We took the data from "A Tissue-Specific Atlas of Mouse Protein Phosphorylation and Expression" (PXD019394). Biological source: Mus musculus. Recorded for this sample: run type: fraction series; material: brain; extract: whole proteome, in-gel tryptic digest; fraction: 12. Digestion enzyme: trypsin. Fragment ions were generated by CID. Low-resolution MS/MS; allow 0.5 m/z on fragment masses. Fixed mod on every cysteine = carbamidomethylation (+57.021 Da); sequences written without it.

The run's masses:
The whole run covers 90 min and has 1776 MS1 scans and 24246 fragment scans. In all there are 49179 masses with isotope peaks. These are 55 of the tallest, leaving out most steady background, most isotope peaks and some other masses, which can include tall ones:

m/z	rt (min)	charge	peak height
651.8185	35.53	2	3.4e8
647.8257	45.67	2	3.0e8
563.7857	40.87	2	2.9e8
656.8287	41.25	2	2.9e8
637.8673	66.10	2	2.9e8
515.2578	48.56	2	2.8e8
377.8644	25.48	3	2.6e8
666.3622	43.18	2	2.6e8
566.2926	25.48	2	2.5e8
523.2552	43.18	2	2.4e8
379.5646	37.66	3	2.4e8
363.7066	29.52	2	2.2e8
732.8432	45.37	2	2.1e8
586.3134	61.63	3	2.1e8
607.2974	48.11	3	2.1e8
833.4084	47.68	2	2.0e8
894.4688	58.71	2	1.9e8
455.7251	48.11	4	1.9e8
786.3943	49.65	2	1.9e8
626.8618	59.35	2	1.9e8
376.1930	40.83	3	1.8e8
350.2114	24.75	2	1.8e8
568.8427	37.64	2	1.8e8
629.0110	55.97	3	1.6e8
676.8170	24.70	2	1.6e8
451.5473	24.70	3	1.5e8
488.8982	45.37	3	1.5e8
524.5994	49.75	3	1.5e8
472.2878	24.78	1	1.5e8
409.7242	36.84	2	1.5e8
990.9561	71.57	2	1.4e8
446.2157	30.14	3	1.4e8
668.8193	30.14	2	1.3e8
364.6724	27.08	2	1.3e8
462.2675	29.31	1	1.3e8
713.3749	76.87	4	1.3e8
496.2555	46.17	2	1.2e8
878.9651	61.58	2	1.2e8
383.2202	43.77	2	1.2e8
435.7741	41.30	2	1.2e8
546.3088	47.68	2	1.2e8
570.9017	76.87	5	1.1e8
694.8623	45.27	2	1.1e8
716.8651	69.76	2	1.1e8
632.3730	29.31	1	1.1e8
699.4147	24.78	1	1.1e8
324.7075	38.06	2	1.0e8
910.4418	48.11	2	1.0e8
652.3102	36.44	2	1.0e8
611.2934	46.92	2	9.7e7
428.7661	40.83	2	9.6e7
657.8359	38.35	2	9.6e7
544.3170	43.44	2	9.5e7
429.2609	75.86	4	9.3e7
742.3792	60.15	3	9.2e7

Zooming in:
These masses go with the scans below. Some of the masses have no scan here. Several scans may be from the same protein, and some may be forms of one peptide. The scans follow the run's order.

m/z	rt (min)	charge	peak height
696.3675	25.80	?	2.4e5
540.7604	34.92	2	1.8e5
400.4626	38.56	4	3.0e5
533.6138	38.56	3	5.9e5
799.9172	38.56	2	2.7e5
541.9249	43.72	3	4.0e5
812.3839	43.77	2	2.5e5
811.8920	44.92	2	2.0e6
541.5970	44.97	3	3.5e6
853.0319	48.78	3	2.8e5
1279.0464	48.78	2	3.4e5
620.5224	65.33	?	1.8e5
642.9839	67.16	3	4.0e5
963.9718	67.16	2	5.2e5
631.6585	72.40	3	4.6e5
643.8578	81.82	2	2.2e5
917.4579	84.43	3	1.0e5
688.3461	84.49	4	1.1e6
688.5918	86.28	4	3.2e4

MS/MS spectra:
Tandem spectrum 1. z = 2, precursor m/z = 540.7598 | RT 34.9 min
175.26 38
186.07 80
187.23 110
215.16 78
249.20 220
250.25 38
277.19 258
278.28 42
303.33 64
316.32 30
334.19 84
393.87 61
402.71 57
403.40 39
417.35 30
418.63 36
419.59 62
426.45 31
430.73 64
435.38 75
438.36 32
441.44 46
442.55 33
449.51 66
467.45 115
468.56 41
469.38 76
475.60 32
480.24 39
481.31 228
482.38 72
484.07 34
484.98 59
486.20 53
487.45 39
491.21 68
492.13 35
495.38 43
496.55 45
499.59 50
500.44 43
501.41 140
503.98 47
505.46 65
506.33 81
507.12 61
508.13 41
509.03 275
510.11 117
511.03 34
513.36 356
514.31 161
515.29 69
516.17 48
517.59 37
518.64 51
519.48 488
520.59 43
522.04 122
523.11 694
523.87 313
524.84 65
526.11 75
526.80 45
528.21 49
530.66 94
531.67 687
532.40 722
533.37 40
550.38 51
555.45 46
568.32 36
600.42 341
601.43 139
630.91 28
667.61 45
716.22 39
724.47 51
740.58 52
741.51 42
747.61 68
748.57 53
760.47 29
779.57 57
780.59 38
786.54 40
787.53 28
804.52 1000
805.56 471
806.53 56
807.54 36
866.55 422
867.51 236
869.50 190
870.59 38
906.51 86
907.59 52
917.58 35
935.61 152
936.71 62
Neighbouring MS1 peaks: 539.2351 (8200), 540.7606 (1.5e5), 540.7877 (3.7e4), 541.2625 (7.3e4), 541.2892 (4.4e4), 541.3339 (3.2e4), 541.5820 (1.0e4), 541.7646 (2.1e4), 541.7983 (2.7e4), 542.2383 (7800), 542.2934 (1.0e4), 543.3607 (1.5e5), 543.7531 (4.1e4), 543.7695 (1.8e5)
Peak identities: 175.26 [y1+ +R]; 303.33 [y2+ +Q]; 513.36 [y4+ +PL]; 600.42 [y5+ +S]; 804.52 [y7+ +GM[Oxidation]]; 467.45 [y8++ +E]; 277.19 [b2+ +FE]; 334.19 [b3+ +G]; 481.31 [b4+ +M[Oxidation]]; 568.32 [b5+ +S]; 906.51 [b8+ +PLQ]; 760.47 [b7-H2O+]; 249.20 [a2+]; 531.67 [precursor-H2O++]; 482.38 [b4+ iso1]; 514.31 [y4+ iso1]; 601.43 [y5+ iso1]; 805.56 [y7+ iso1]; 907.59 [b8+ iso1]
Candidate: FEGM[Oxidation]SPLQR, secure, 99%
Protein: BolA-like protein 1 (Bola1, Q9D8S9)

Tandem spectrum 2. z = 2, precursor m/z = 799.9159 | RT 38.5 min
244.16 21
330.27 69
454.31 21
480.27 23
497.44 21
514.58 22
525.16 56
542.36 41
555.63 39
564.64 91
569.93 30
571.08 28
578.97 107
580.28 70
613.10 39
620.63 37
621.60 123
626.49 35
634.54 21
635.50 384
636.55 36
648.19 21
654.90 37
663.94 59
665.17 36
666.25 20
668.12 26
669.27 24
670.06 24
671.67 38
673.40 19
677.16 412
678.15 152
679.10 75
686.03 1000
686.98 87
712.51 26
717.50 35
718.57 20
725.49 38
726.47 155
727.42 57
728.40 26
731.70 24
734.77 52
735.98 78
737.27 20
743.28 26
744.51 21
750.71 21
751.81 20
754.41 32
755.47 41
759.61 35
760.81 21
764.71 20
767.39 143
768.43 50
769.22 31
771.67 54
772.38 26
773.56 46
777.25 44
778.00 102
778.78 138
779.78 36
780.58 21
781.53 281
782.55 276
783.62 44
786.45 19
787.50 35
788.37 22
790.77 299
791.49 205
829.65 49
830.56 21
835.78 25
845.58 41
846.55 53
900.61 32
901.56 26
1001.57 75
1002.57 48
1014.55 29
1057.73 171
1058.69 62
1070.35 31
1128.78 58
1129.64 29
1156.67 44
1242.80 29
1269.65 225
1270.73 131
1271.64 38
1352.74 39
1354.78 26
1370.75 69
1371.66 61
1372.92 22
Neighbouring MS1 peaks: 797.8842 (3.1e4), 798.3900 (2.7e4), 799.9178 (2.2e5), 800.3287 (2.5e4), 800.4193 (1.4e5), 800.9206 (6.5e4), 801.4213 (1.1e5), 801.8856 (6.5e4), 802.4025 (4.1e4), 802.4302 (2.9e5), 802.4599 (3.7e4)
Peak identities: 330.27 [y3+ +TPL]; 717.50 [y6+ +HHI]; 845.58 [y7+ +K]; 1057.73 [y9+ +PD]; 1242.80 [y11+ +NA]; 735.98 [y13++ +DI]; 244.16 [b3+ +GAD]; 542.36 [b6+ +INA]; 754.41 [b8+ +PD]; 1156.67 [b11+ +KHH]; 578.97 [b11++]; 1269.65 [b12+ +I]; 635.50 [b12++]; 1370.75 [b13+ +T]; 686.03 [b13++]; 454.31 [b5-NH3+]; 737.27 [b8-NH3+]; 1001.57 [b10-H2O+]; 1352.74 [b13-H2O+]; 677.16 [b13-H2O++]; 790.77 [precursor-H2O++]; 718.57 [y6+ iso1]; 1058.69 [y9+ iso1]; 1270.73 [b12+ iso1]; 1371.66 [b13+ iso1]
Candidate: GADINAPDKHHITPL, secure, 99%
Protein: Myotrophin (Mtpn, P62774)

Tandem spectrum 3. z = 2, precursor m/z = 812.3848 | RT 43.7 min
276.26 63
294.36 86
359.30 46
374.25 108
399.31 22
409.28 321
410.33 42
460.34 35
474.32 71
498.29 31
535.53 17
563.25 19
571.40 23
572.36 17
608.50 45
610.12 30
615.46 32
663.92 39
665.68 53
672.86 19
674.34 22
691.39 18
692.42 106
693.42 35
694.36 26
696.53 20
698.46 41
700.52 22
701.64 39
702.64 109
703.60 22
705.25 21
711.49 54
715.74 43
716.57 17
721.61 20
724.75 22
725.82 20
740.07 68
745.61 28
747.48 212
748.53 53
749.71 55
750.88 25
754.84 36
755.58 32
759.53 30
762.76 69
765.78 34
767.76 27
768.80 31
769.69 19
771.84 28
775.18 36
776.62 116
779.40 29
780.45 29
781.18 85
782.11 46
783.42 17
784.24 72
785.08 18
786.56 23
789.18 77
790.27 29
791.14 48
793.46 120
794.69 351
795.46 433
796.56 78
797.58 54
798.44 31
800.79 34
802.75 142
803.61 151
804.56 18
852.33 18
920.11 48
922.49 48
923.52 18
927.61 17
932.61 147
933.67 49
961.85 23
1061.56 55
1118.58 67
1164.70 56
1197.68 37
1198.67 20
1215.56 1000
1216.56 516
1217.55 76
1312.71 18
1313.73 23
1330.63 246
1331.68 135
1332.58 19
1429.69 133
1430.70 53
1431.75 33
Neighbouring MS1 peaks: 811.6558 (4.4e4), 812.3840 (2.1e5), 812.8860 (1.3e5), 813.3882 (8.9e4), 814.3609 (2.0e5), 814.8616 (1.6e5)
Peak identities: 359.30 [y3+ +ALR]; 460.34 [y4+ +T]; 702.64 [y6+ +LE]; 932.61 [y8+ +N[Deamidated]D]; 1061.56 [y9+ +E]; 1118.58 [y10+ +G]; 1215.56 [y11+ +P]; 1330.63 [y12+ +D]; 1429.69 [y13+ +V]; 294.36 [b3+ +GHV]; 409.28 [b4+ +D]; 692.42 [b7+ +PGE]; 922.49 [b9+ +N[Deamidated]D]; 1164.70 [b11+ +LE]; 571.40 [y5-H2O+]; 1197.68 [y11-H2O+]; 1313.73 [y12-NH3+]; 276.26 [b3-H2O+]; 674.34 [b7-H2O+]; 803.61 [precursor-H2O++]; 410.33 [b4+ iso1]; 693.42 [b7+ iso1]; 703.60 [y6+ iso1]; 923.52 [b9+ iso1]; 933.67 [y8+ iso1]; 1216.56 [y11+ iso1]; 1331.68 [y12+ iso1]; 1430.70 [y13+ iso1]
Candidate: GHVDPGEN[Deamidated]DLETALR, secure, 98%
Protein: Bis(5'-nucleosyl)-tetraphosphatase [asymmetrical] (Nudt2, P56380)

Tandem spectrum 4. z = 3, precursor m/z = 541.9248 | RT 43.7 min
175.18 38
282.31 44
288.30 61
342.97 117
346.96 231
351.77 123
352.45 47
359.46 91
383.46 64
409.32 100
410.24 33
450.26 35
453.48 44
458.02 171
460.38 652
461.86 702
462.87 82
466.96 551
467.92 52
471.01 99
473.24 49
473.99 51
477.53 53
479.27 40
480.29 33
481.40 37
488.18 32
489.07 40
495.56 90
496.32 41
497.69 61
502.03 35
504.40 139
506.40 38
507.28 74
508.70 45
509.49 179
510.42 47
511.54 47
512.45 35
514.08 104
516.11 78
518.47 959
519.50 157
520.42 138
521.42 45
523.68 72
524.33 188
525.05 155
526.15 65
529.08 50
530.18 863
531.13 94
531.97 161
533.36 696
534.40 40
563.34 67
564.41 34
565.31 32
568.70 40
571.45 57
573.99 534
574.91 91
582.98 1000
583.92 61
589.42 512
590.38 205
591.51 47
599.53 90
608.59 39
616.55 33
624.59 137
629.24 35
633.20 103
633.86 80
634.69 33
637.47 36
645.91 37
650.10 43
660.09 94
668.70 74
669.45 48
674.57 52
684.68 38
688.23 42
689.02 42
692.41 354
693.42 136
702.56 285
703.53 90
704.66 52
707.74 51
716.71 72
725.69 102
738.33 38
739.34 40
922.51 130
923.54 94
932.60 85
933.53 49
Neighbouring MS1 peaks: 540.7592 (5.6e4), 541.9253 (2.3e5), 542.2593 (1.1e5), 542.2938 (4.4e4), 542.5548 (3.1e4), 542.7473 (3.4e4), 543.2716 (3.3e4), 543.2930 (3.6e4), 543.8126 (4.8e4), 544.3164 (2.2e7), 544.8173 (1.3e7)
The same neutral mass as scan 3, in a different charge state and at about the same time. The peaks in common include that scan's b7+, b9+, y3+, y4+, y6+ and y8+.
Peak identities: 175.18 [y1+ +R]; 288.30 [y2+ +L]; 359.46 [y3+ +A]; 460.38 [y4+ +T]; 589.42 [y5+ +E]; 702.56 [y6+ +L]; 351.77 [y6++]; 932.60 [y8+ +N[Deamidated]D]; 466.96 [y8++]; 506.40 [b5+]; 563.34 [b6+ +G]; 692.41 [b7+ +E]; 346.96 [b7++]; 922.51 [b9+ +N[Deamidated]D]; 461.86 [b9++]; 518.47 [b10++ +L]; 582.98 [b11++ +E]; 725.69 [b14++ +TAL]; 571.45 [y5-H2O+]; 599.53 [y11-H2O++]; 509.49 [b10-H2O++]; 573.99 [b11-H2O++]; 624.59 [b12-H2O++]; 660.09 [b13-H2O++]; 409.32 [b4+ or y7++]; 590.38 [y5+ iso1]; 693.42 [b7+ iso1]; 703.53 [y6+ iso1]; 923.54 [b9+ iso1]; 933.53 [y8+ iso1]
Candidate: GHVDPGEN[Deamidated]DLETALR, probable, 95%
Protein: Bis(5'-nucleosyl)-tetraphosphatase [asymmetrical] (Nudt2, P56380)

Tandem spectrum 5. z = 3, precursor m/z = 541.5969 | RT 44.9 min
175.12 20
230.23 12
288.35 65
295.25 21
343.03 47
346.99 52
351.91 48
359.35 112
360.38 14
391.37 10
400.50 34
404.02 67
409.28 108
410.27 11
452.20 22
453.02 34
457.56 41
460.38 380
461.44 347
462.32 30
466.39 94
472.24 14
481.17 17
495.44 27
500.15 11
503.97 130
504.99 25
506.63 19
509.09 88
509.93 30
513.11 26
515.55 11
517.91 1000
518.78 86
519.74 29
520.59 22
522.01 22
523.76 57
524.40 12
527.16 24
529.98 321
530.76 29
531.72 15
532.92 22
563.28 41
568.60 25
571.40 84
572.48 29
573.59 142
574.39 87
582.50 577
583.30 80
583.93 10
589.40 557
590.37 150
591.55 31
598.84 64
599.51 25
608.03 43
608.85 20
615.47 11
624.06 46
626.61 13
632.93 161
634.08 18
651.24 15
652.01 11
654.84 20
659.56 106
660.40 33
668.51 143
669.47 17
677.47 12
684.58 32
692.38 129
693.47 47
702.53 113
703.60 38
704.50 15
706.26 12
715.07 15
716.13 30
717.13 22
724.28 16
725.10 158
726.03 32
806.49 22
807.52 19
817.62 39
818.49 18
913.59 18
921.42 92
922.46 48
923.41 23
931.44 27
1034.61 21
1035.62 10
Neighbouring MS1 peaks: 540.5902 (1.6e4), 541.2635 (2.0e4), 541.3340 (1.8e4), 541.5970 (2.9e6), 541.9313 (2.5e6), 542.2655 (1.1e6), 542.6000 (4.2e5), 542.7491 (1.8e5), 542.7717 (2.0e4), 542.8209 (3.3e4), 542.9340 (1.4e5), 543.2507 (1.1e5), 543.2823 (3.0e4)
Against scan 4, this peptide measures about 0.98 Da lighter. The peaks in common include scan 4's b6+, b7+, b11++, y2+, y3+, y4+, y5+ and y6+.
Peak identities: 288.35 [y2+ +LR]; 359.35 [y3+ +A]; 460.38 [y4+ +T]; 589.40 [y5+ +E]; 295.25 [y5++]; 702.53 [y6+ +L]; 817.62 [y7+ +D]; 466.39 [y8++ +N]; 608.03 [y11++ +PGE]; 563.28 [b6+]; 692.38 [b7+ +E]; 806.49 [b8+ +N]; 921.42 [b9+ +D]; 1034.61 [b10+ +L]; 517.91 [b10++]; 582.50 [b11++ +E]; 632.93 [b12++ +T]; 668.51 [b13++ +A]; 725.10 [b14++ +L]; 571.40 [y5-H2O+]; 684.58 [y6-H2O+]; 509.09 [b10-H2O++]; 573.59 [b11-H2O++]; 659.56 [b13-H2O++]; 409.28 [b4+ or y7++]; 360.38 [y3+ iso1]; 590.37 [y5+ iso1]; 693.47 [b7+ iso1]; 703.60 [y6+ iso1]; 818.49 [y7+ iso1]; 922.46 [b9+ iso1]; 1035.62 [b10+ iso1]
Candidate: GHVDPGENDLETALR, secure, 99%
Protein: Bis(5'-nucleosyl)-tetraphosphatase [asymmetrical] (Nudt2, P56380)

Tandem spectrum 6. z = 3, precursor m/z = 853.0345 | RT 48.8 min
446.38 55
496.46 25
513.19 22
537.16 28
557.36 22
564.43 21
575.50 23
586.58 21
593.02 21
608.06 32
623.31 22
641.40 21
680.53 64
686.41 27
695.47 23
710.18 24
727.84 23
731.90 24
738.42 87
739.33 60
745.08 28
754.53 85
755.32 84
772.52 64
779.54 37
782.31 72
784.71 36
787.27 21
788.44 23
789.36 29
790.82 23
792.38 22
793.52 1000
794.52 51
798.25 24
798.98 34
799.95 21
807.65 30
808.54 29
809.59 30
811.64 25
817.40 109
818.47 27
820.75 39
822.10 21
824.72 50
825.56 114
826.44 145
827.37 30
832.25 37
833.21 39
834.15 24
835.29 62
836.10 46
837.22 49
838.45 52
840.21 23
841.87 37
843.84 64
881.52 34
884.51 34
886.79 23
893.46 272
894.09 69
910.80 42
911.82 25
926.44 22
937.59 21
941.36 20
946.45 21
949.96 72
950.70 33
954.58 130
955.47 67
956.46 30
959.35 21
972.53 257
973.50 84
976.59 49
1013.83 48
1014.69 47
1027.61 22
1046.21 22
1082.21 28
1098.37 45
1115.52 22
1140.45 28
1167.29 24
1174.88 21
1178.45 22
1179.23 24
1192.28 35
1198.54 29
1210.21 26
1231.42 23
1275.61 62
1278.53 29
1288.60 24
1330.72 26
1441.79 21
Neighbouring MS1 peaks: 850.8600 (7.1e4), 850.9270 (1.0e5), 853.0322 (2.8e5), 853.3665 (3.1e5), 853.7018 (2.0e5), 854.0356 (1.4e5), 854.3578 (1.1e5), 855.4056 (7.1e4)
Peak identities: 446.38 [y4+]; 575.50 [y5+ +E]; 738.42 [y6+ +Y]; 1288.60 [y10+]; 793.52 [y13++ +PEA]; 893.46 [y15++ +AE]; 772.52 [b7+]; 972.53 [b9+ +AE]; 1198.54 [b11+ +PE]; 754.53 [b7-H2O+]; 825.56 [b8-H2O+]; 826.44 [b8-NH3+]; 954.58 [b9-H2O+]; 827.37 [b8-NH3+ iso1]; 973.50 [b9+ iso1]
Candidate: EGENTQIAEPEACDQM[Oxidation]YESLAR, secure, 99%
Protein: Ubiquinol-cytochrome c reductase complex assembly factor 2 (Uqcc2, Q9CQY6)

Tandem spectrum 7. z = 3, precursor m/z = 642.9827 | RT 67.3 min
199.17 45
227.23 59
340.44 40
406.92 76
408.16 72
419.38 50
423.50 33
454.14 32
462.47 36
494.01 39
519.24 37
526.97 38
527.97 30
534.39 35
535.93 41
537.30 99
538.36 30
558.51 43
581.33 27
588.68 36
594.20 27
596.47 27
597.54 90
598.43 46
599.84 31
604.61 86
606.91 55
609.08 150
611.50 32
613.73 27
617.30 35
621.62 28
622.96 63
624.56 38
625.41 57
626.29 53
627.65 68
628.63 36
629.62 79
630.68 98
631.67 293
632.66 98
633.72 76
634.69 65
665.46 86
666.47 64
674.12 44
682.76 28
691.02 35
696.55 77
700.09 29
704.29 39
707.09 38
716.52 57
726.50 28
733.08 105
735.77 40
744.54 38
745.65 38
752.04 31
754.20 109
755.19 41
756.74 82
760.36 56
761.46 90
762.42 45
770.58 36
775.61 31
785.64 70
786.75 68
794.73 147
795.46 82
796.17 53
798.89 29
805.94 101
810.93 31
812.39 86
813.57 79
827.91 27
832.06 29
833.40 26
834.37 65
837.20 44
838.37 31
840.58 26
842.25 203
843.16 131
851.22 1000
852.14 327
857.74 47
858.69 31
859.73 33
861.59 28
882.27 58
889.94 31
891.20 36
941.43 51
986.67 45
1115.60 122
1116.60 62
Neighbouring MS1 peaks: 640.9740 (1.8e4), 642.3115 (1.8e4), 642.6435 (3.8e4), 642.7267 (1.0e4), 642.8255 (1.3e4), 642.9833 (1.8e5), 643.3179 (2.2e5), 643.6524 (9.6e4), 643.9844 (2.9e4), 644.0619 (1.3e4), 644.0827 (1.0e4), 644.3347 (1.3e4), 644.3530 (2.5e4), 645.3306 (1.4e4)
Peak identities: 537.30 [y4+]; 665.46 [y5+ +Q]; 812.39 [y6+ +F]; 941.43 [y7+ +E]; 794.73 [y13++]; 851.22 [y14++ +L]; 227.23 [b2+ +LI]; 340.44 [b3+ +L]; 744.54 [b7+]; 986.67 [b9+ +LE]; 1115.60 [b10+ +E]; 631.67 [b11++ +F]; 795.46 [y6-NH3+]; 538.36 [y4+ iso1]; 1116.60 [b10+ iso1]
Candidate: LILSTDTLEEFQEM[Oxidation]NK, secure, 99%
Protein: Ubiquinol-cytochrome c reductase complex assembly factor 2 (Uqcc2, Q9CQY6)

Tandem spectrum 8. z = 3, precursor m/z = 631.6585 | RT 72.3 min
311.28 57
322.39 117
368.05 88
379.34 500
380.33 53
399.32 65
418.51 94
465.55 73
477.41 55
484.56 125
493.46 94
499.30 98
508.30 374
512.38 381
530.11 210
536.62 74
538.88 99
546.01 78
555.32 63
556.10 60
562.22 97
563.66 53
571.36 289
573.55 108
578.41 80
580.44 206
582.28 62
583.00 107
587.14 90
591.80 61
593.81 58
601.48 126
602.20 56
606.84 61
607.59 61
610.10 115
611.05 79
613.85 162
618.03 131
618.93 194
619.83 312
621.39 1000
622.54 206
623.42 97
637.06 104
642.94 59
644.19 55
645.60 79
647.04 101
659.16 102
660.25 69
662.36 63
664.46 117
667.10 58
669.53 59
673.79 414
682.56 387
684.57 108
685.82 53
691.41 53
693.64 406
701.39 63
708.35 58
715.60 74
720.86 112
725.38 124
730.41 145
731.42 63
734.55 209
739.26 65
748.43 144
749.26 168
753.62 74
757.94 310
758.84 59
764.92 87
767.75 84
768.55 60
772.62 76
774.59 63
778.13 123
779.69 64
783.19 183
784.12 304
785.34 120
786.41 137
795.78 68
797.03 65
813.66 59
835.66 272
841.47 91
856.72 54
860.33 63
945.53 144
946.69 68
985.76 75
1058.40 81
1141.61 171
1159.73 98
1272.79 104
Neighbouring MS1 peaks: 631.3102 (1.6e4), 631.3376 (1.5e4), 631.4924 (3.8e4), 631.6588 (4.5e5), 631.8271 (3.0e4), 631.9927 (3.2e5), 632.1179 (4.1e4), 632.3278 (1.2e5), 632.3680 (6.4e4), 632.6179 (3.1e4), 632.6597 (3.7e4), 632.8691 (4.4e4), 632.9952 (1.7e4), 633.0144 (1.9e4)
Peak identities: 322.39 [y2+ +FR]; 379.34 [y3+ +G]; 508.30 [y4+ +E]; 621.39 [y5+ +I]; 311.28 [y5++]; 734.55 [y6+ +I]; 835.66 [y7+ +T]; 418.51 [y7++]; 538.88 [y9++ +QL]; 618.03 [y11++ +AS]; 682.56 [y12++ +E]; 767.75 [y14++ +GI]; 730.41 [b7+]; 945.53 [b9+ +SQ]; 1159.73 [b11+ +LT]; 580.44 [b11++]; 1272.79 [b12+ +I]; 637.06 [b12++]; 693.64 [b13++ +I]; 757.94 [b14++ +E]; 786.41 [b15++ +G]; 573.55 [y10-H2O++]; 399.32 [b4-H2O+]; 512.38 [b5-H2O+]; 1141.61 [b11-H2O+]; 571.36 [b11-H2O++]; 684.57 [b13-H2O++]; 530.11 [b10++ or y9-H2O++]; 380.33 [y3+ iso1]; 622.54 [y5+ iso1]; 731.42 [b7+ iso1]; 946.69 [b9+ iso1]
Candidate: EETGIEASQLTIIEGFR, secure, 99%
Protein: Bis(5'-nucleosyl)-tetraphosphatase [asymmetrical] (Nudt2, P56380)

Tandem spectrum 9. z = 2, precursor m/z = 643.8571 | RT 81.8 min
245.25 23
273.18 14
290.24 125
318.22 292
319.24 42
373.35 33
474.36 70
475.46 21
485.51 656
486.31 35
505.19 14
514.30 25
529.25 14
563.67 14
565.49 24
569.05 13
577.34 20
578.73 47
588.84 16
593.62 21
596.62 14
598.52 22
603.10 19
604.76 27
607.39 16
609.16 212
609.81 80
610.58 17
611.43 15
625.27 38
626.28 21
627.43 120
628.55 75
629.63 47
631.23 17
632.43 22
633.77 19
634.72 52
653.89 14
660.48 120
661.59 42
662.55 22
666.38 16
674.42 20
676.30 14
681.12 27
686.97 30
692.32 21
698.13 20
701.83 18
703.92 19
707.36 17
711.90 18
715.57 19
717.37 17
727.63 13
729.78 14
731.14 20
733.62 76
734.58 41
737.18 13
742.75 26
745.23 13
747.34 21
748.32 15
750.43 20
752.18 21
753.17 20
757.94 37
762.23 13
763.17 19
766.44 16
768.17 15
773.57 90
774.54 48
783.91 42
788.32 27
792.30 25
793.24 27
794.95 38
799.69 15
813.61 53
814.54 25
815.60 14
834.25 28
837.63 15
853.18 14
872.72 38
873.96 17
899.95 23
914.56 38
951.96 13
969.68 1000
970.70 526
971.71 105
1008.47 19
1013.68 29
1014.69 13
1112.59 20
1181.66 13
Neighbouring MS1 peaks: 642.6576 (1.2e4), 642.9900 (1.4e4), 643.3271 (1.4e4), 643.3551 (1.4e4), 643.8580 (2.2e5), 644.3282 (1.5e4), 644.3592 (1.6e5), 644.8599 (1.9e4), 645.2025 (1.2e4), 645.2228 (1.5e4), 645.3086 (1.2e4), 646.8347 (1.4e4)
Peak identities: 373.35 [y3+ +VVR]; 474.36 [y4+ +T]; 660.48 [y5+ +W]; 773.57 [y6+ +L]; 872.72 [y7+ +V]; 969.68 [y8+ +P]; 485.51 [y8++]; 318.22 [b2+ +MW]; 514.30 [b4+ +PV]; 627.43 [b5+ +L]; 813.61 [b6+ +W]; 914.56 [b7+ +T]; 1013.68 [b8+ +V]; 1112.59 [b9+ +V]; 290.24 [a2+]; 475.46 [y4+ iso1]; 661.59 [y5+ iso1]; 774.54 [y6+ iso1]; 814.54 [b6+ iso1]; 970.70 [y8+ iso1]; 1014.69 [b8+ iso1]
Candidate: MWPVLWTVVR, secure, 99%
Protein: Small integral membrane protein 12 (Smim12, Q78RX3)

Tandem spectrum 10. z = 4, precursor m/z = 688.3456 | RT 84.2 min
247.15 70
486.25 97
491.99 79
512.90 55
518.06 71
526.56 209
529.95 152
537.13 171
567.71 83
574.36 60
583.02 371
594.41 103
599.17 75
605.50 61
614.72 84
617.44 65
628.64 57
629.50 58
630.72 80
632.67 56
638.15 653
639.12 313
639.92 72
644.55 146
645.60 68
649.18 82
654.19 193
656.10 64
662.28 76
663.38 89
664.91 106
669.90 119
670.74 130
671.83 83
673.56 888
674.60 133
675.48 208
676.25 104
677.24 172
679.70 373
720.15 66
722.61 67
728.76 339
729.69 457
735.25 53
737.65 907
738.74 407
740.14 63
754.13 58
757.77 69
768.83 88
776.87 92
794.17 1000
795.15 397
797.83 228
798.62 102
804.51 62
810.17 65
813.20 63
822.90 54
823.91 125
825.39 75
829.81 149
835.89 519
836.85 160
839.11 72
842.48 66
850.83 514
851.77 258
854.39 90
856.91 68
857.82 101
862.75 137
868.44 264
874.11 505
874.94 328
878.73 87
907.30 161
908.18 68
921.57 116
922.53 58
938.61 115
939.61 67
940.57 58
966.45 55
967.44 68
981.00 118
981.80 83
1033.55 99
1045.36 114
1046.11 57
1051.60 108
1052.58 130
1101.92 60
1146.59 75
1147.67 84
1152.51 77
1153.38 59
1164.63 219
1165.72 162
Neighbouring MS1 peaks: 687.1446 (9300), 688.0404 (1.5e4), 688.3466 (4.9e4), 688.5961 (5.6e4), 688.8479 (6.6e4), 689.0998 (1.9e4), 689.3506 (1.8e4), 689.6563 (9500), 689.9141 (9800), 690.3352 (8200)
Peak identities: 594.41 [y10++]; 638.15 [y11++ +S]; 673.56 [y12++ +A]; 737.65 [y13++ +Q]; 794.17 [y14++ +L]; 529.95 [y14+++]; 850.83 [y15++ +L]; 907.30 [y16++ +L]; 981.00 [y17++ +F]; 654.19 [y17+++]; 1045.36 [y18++ +E]; 874.11 [y23+++]; 247.15 [b2+ +MD]; 662.28 [b6+]; 1051.60 [b9+ +EFL]; 1164.63 [b10+ +L]; 583.02 [b10++]; 868.44 [b16++]; 1033.55 [b9-H2O+]; 1165.72 [b10+ iso1]
Candidate: MDNSTIEFLLLQASDGIHHWTPPK, secure, 99%
Protein: Bis(5'-nucleosyl)-tetraphosphatase [asymmetrical] (Nudt2, P56380)

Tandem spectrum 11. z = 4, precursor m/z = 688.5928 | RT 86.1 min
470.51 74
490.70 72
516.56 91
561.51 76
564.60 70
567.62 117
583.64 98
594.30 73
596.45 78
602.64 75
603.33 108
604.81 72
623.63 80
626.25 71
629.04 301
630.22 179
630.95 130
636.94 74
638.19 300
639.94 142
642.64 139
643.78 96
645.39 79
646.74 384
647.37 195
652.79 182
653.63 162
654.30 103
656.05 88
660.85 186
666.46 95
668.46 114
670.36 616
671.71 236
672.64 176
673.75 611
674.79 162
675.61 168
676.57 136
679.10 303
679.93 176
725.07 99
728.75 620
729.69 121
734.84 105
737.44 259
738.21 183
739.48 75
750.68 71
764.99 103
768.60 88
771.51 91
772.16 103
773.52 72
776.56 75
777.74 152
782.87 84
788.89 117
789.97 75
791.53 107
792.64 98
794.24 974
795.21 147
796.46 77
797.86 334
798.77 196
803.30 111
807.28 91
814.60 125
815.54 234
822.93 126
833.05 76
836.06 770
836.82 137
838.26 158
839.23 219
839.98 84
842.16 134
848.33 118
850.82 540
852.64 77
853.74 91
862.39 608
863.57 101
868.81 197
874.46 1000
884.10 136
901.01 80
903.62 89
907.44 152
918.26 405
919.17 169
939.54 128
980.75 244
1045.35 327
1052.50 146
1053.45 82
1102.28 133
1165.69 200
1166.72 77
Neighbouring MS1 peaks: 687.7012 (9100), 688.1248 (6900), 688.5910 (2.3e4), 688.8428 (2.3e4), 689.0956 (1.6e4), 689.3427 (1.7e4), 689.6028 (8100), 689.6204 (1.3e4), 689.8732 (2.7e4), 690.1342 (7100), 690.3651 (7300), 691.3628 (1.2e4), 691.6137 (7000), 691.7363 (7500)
Against scan 10, the neutral mass is about 0.99 Da heavier. Shared peaks include scan 10's y10++, y12++, y13++, y14++, y15++, y17++, y18++ and y23+++.
Peak identities: 594.30 [y10++]; 673.75 [y12++ +AS]; 737.44 [y13++ +Q]; 794.24 [y14++ +L]; 850.82 [y15++ +L]; 980.75 [y17++ +FL]; 1045.35 [y18++ +E]; 797.86 [y21+++ +STI]; 836.06 [y22+++ +N[Deamidated]]; 874.46 [y23+++ +D]; 1052.50 [b9+]; 1165.69 [b10+ +L]; 739.48 [b13++ +LQA]; 782.87 [b14++ +S]; 645.39 [b6-H2O+]; 1053.45 [b9+ iso1]; 1166.72 [b10+ iso1]
Candidate: MDN[Deamidated]STIEFLLLQASDGIHHWTPPK, favoured, 75%
Protein: Bis(5'-nucleosyl)-tetraphosphatase [asymmetrical] (Nudt2, P56380), if the peptide is right

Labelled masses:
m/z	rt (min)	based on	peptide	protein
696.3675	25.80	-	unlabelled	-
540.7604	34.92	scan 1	FEGM[Oxidation]SPLQR	Bola1
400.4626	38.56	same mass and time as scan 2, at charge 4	GADINAPDKHHITPL	Mtpn
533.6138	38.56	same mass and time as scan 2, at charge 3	GADINAPDKHHITPL	Mtpn
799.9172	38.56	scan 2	GADINAPDKHHITPL	Mtpn
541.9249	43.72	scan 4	GHVDPGEN[Deamidated]DLETALR	Nudt2
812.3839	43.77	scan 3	GHVDPGEN[Deamidated]DLETALR	Nudt2
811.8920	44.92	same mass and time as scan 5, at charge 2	GHVDPGENDLETALR	Nudt2
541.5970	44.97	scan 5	GHVDPGENDLETALR	Nudt2
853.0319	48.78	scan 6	EGENTQIAEPEACDQM[Oxidation]YESLAR	Uqcc2
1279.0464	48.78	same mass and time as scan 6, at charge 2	EGENTQIAEPEACDQM[Oxidation]YESLAR	Uqcc2
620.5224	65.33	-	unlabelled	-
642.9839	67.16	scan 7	LILSTDTLEEFQEM[Oxidation]NK	Uqcc2
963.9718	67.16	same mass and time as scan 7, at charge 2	LILSTDTLEEFQEM[Oxidation]NK	Uqcc2
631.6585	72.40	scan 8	EETGIEASQLTIIEGFR	Nudt2
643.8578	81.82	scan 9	MWPVLWTVVR	Smim12
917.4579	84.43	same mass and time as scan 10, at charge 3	MDNSTIEFLLLQASDGIHHWTPPK	Nudt2
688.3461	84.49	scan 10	MDNSTIEFLLLQASDGIHHWTPPK	Nudt2
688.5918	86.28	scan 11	MDN[Deamidated]STIEFLLLQASDGIHHWTPPK (uncertain)	Nudt2, if the peptide is right

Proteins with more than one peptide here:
- Scans 3, 4, 5, 8 and 10: 3 peptides of Bis(5'-nucleosyl)-tetraphosphatase [asymmetrical] (Nudt2, P56380). These scans cover residues 19-57 and 61-77 of its 147 residues. Scan 11 may belong here too.
- Scans 6 and 7: 2 peptides of Ubiquinol-cytochrome c reductase complex assembly factor 2 (Uqcc2, Q9CQY6). These scans cover residues 41-62 and 90-105 of its 136 residues.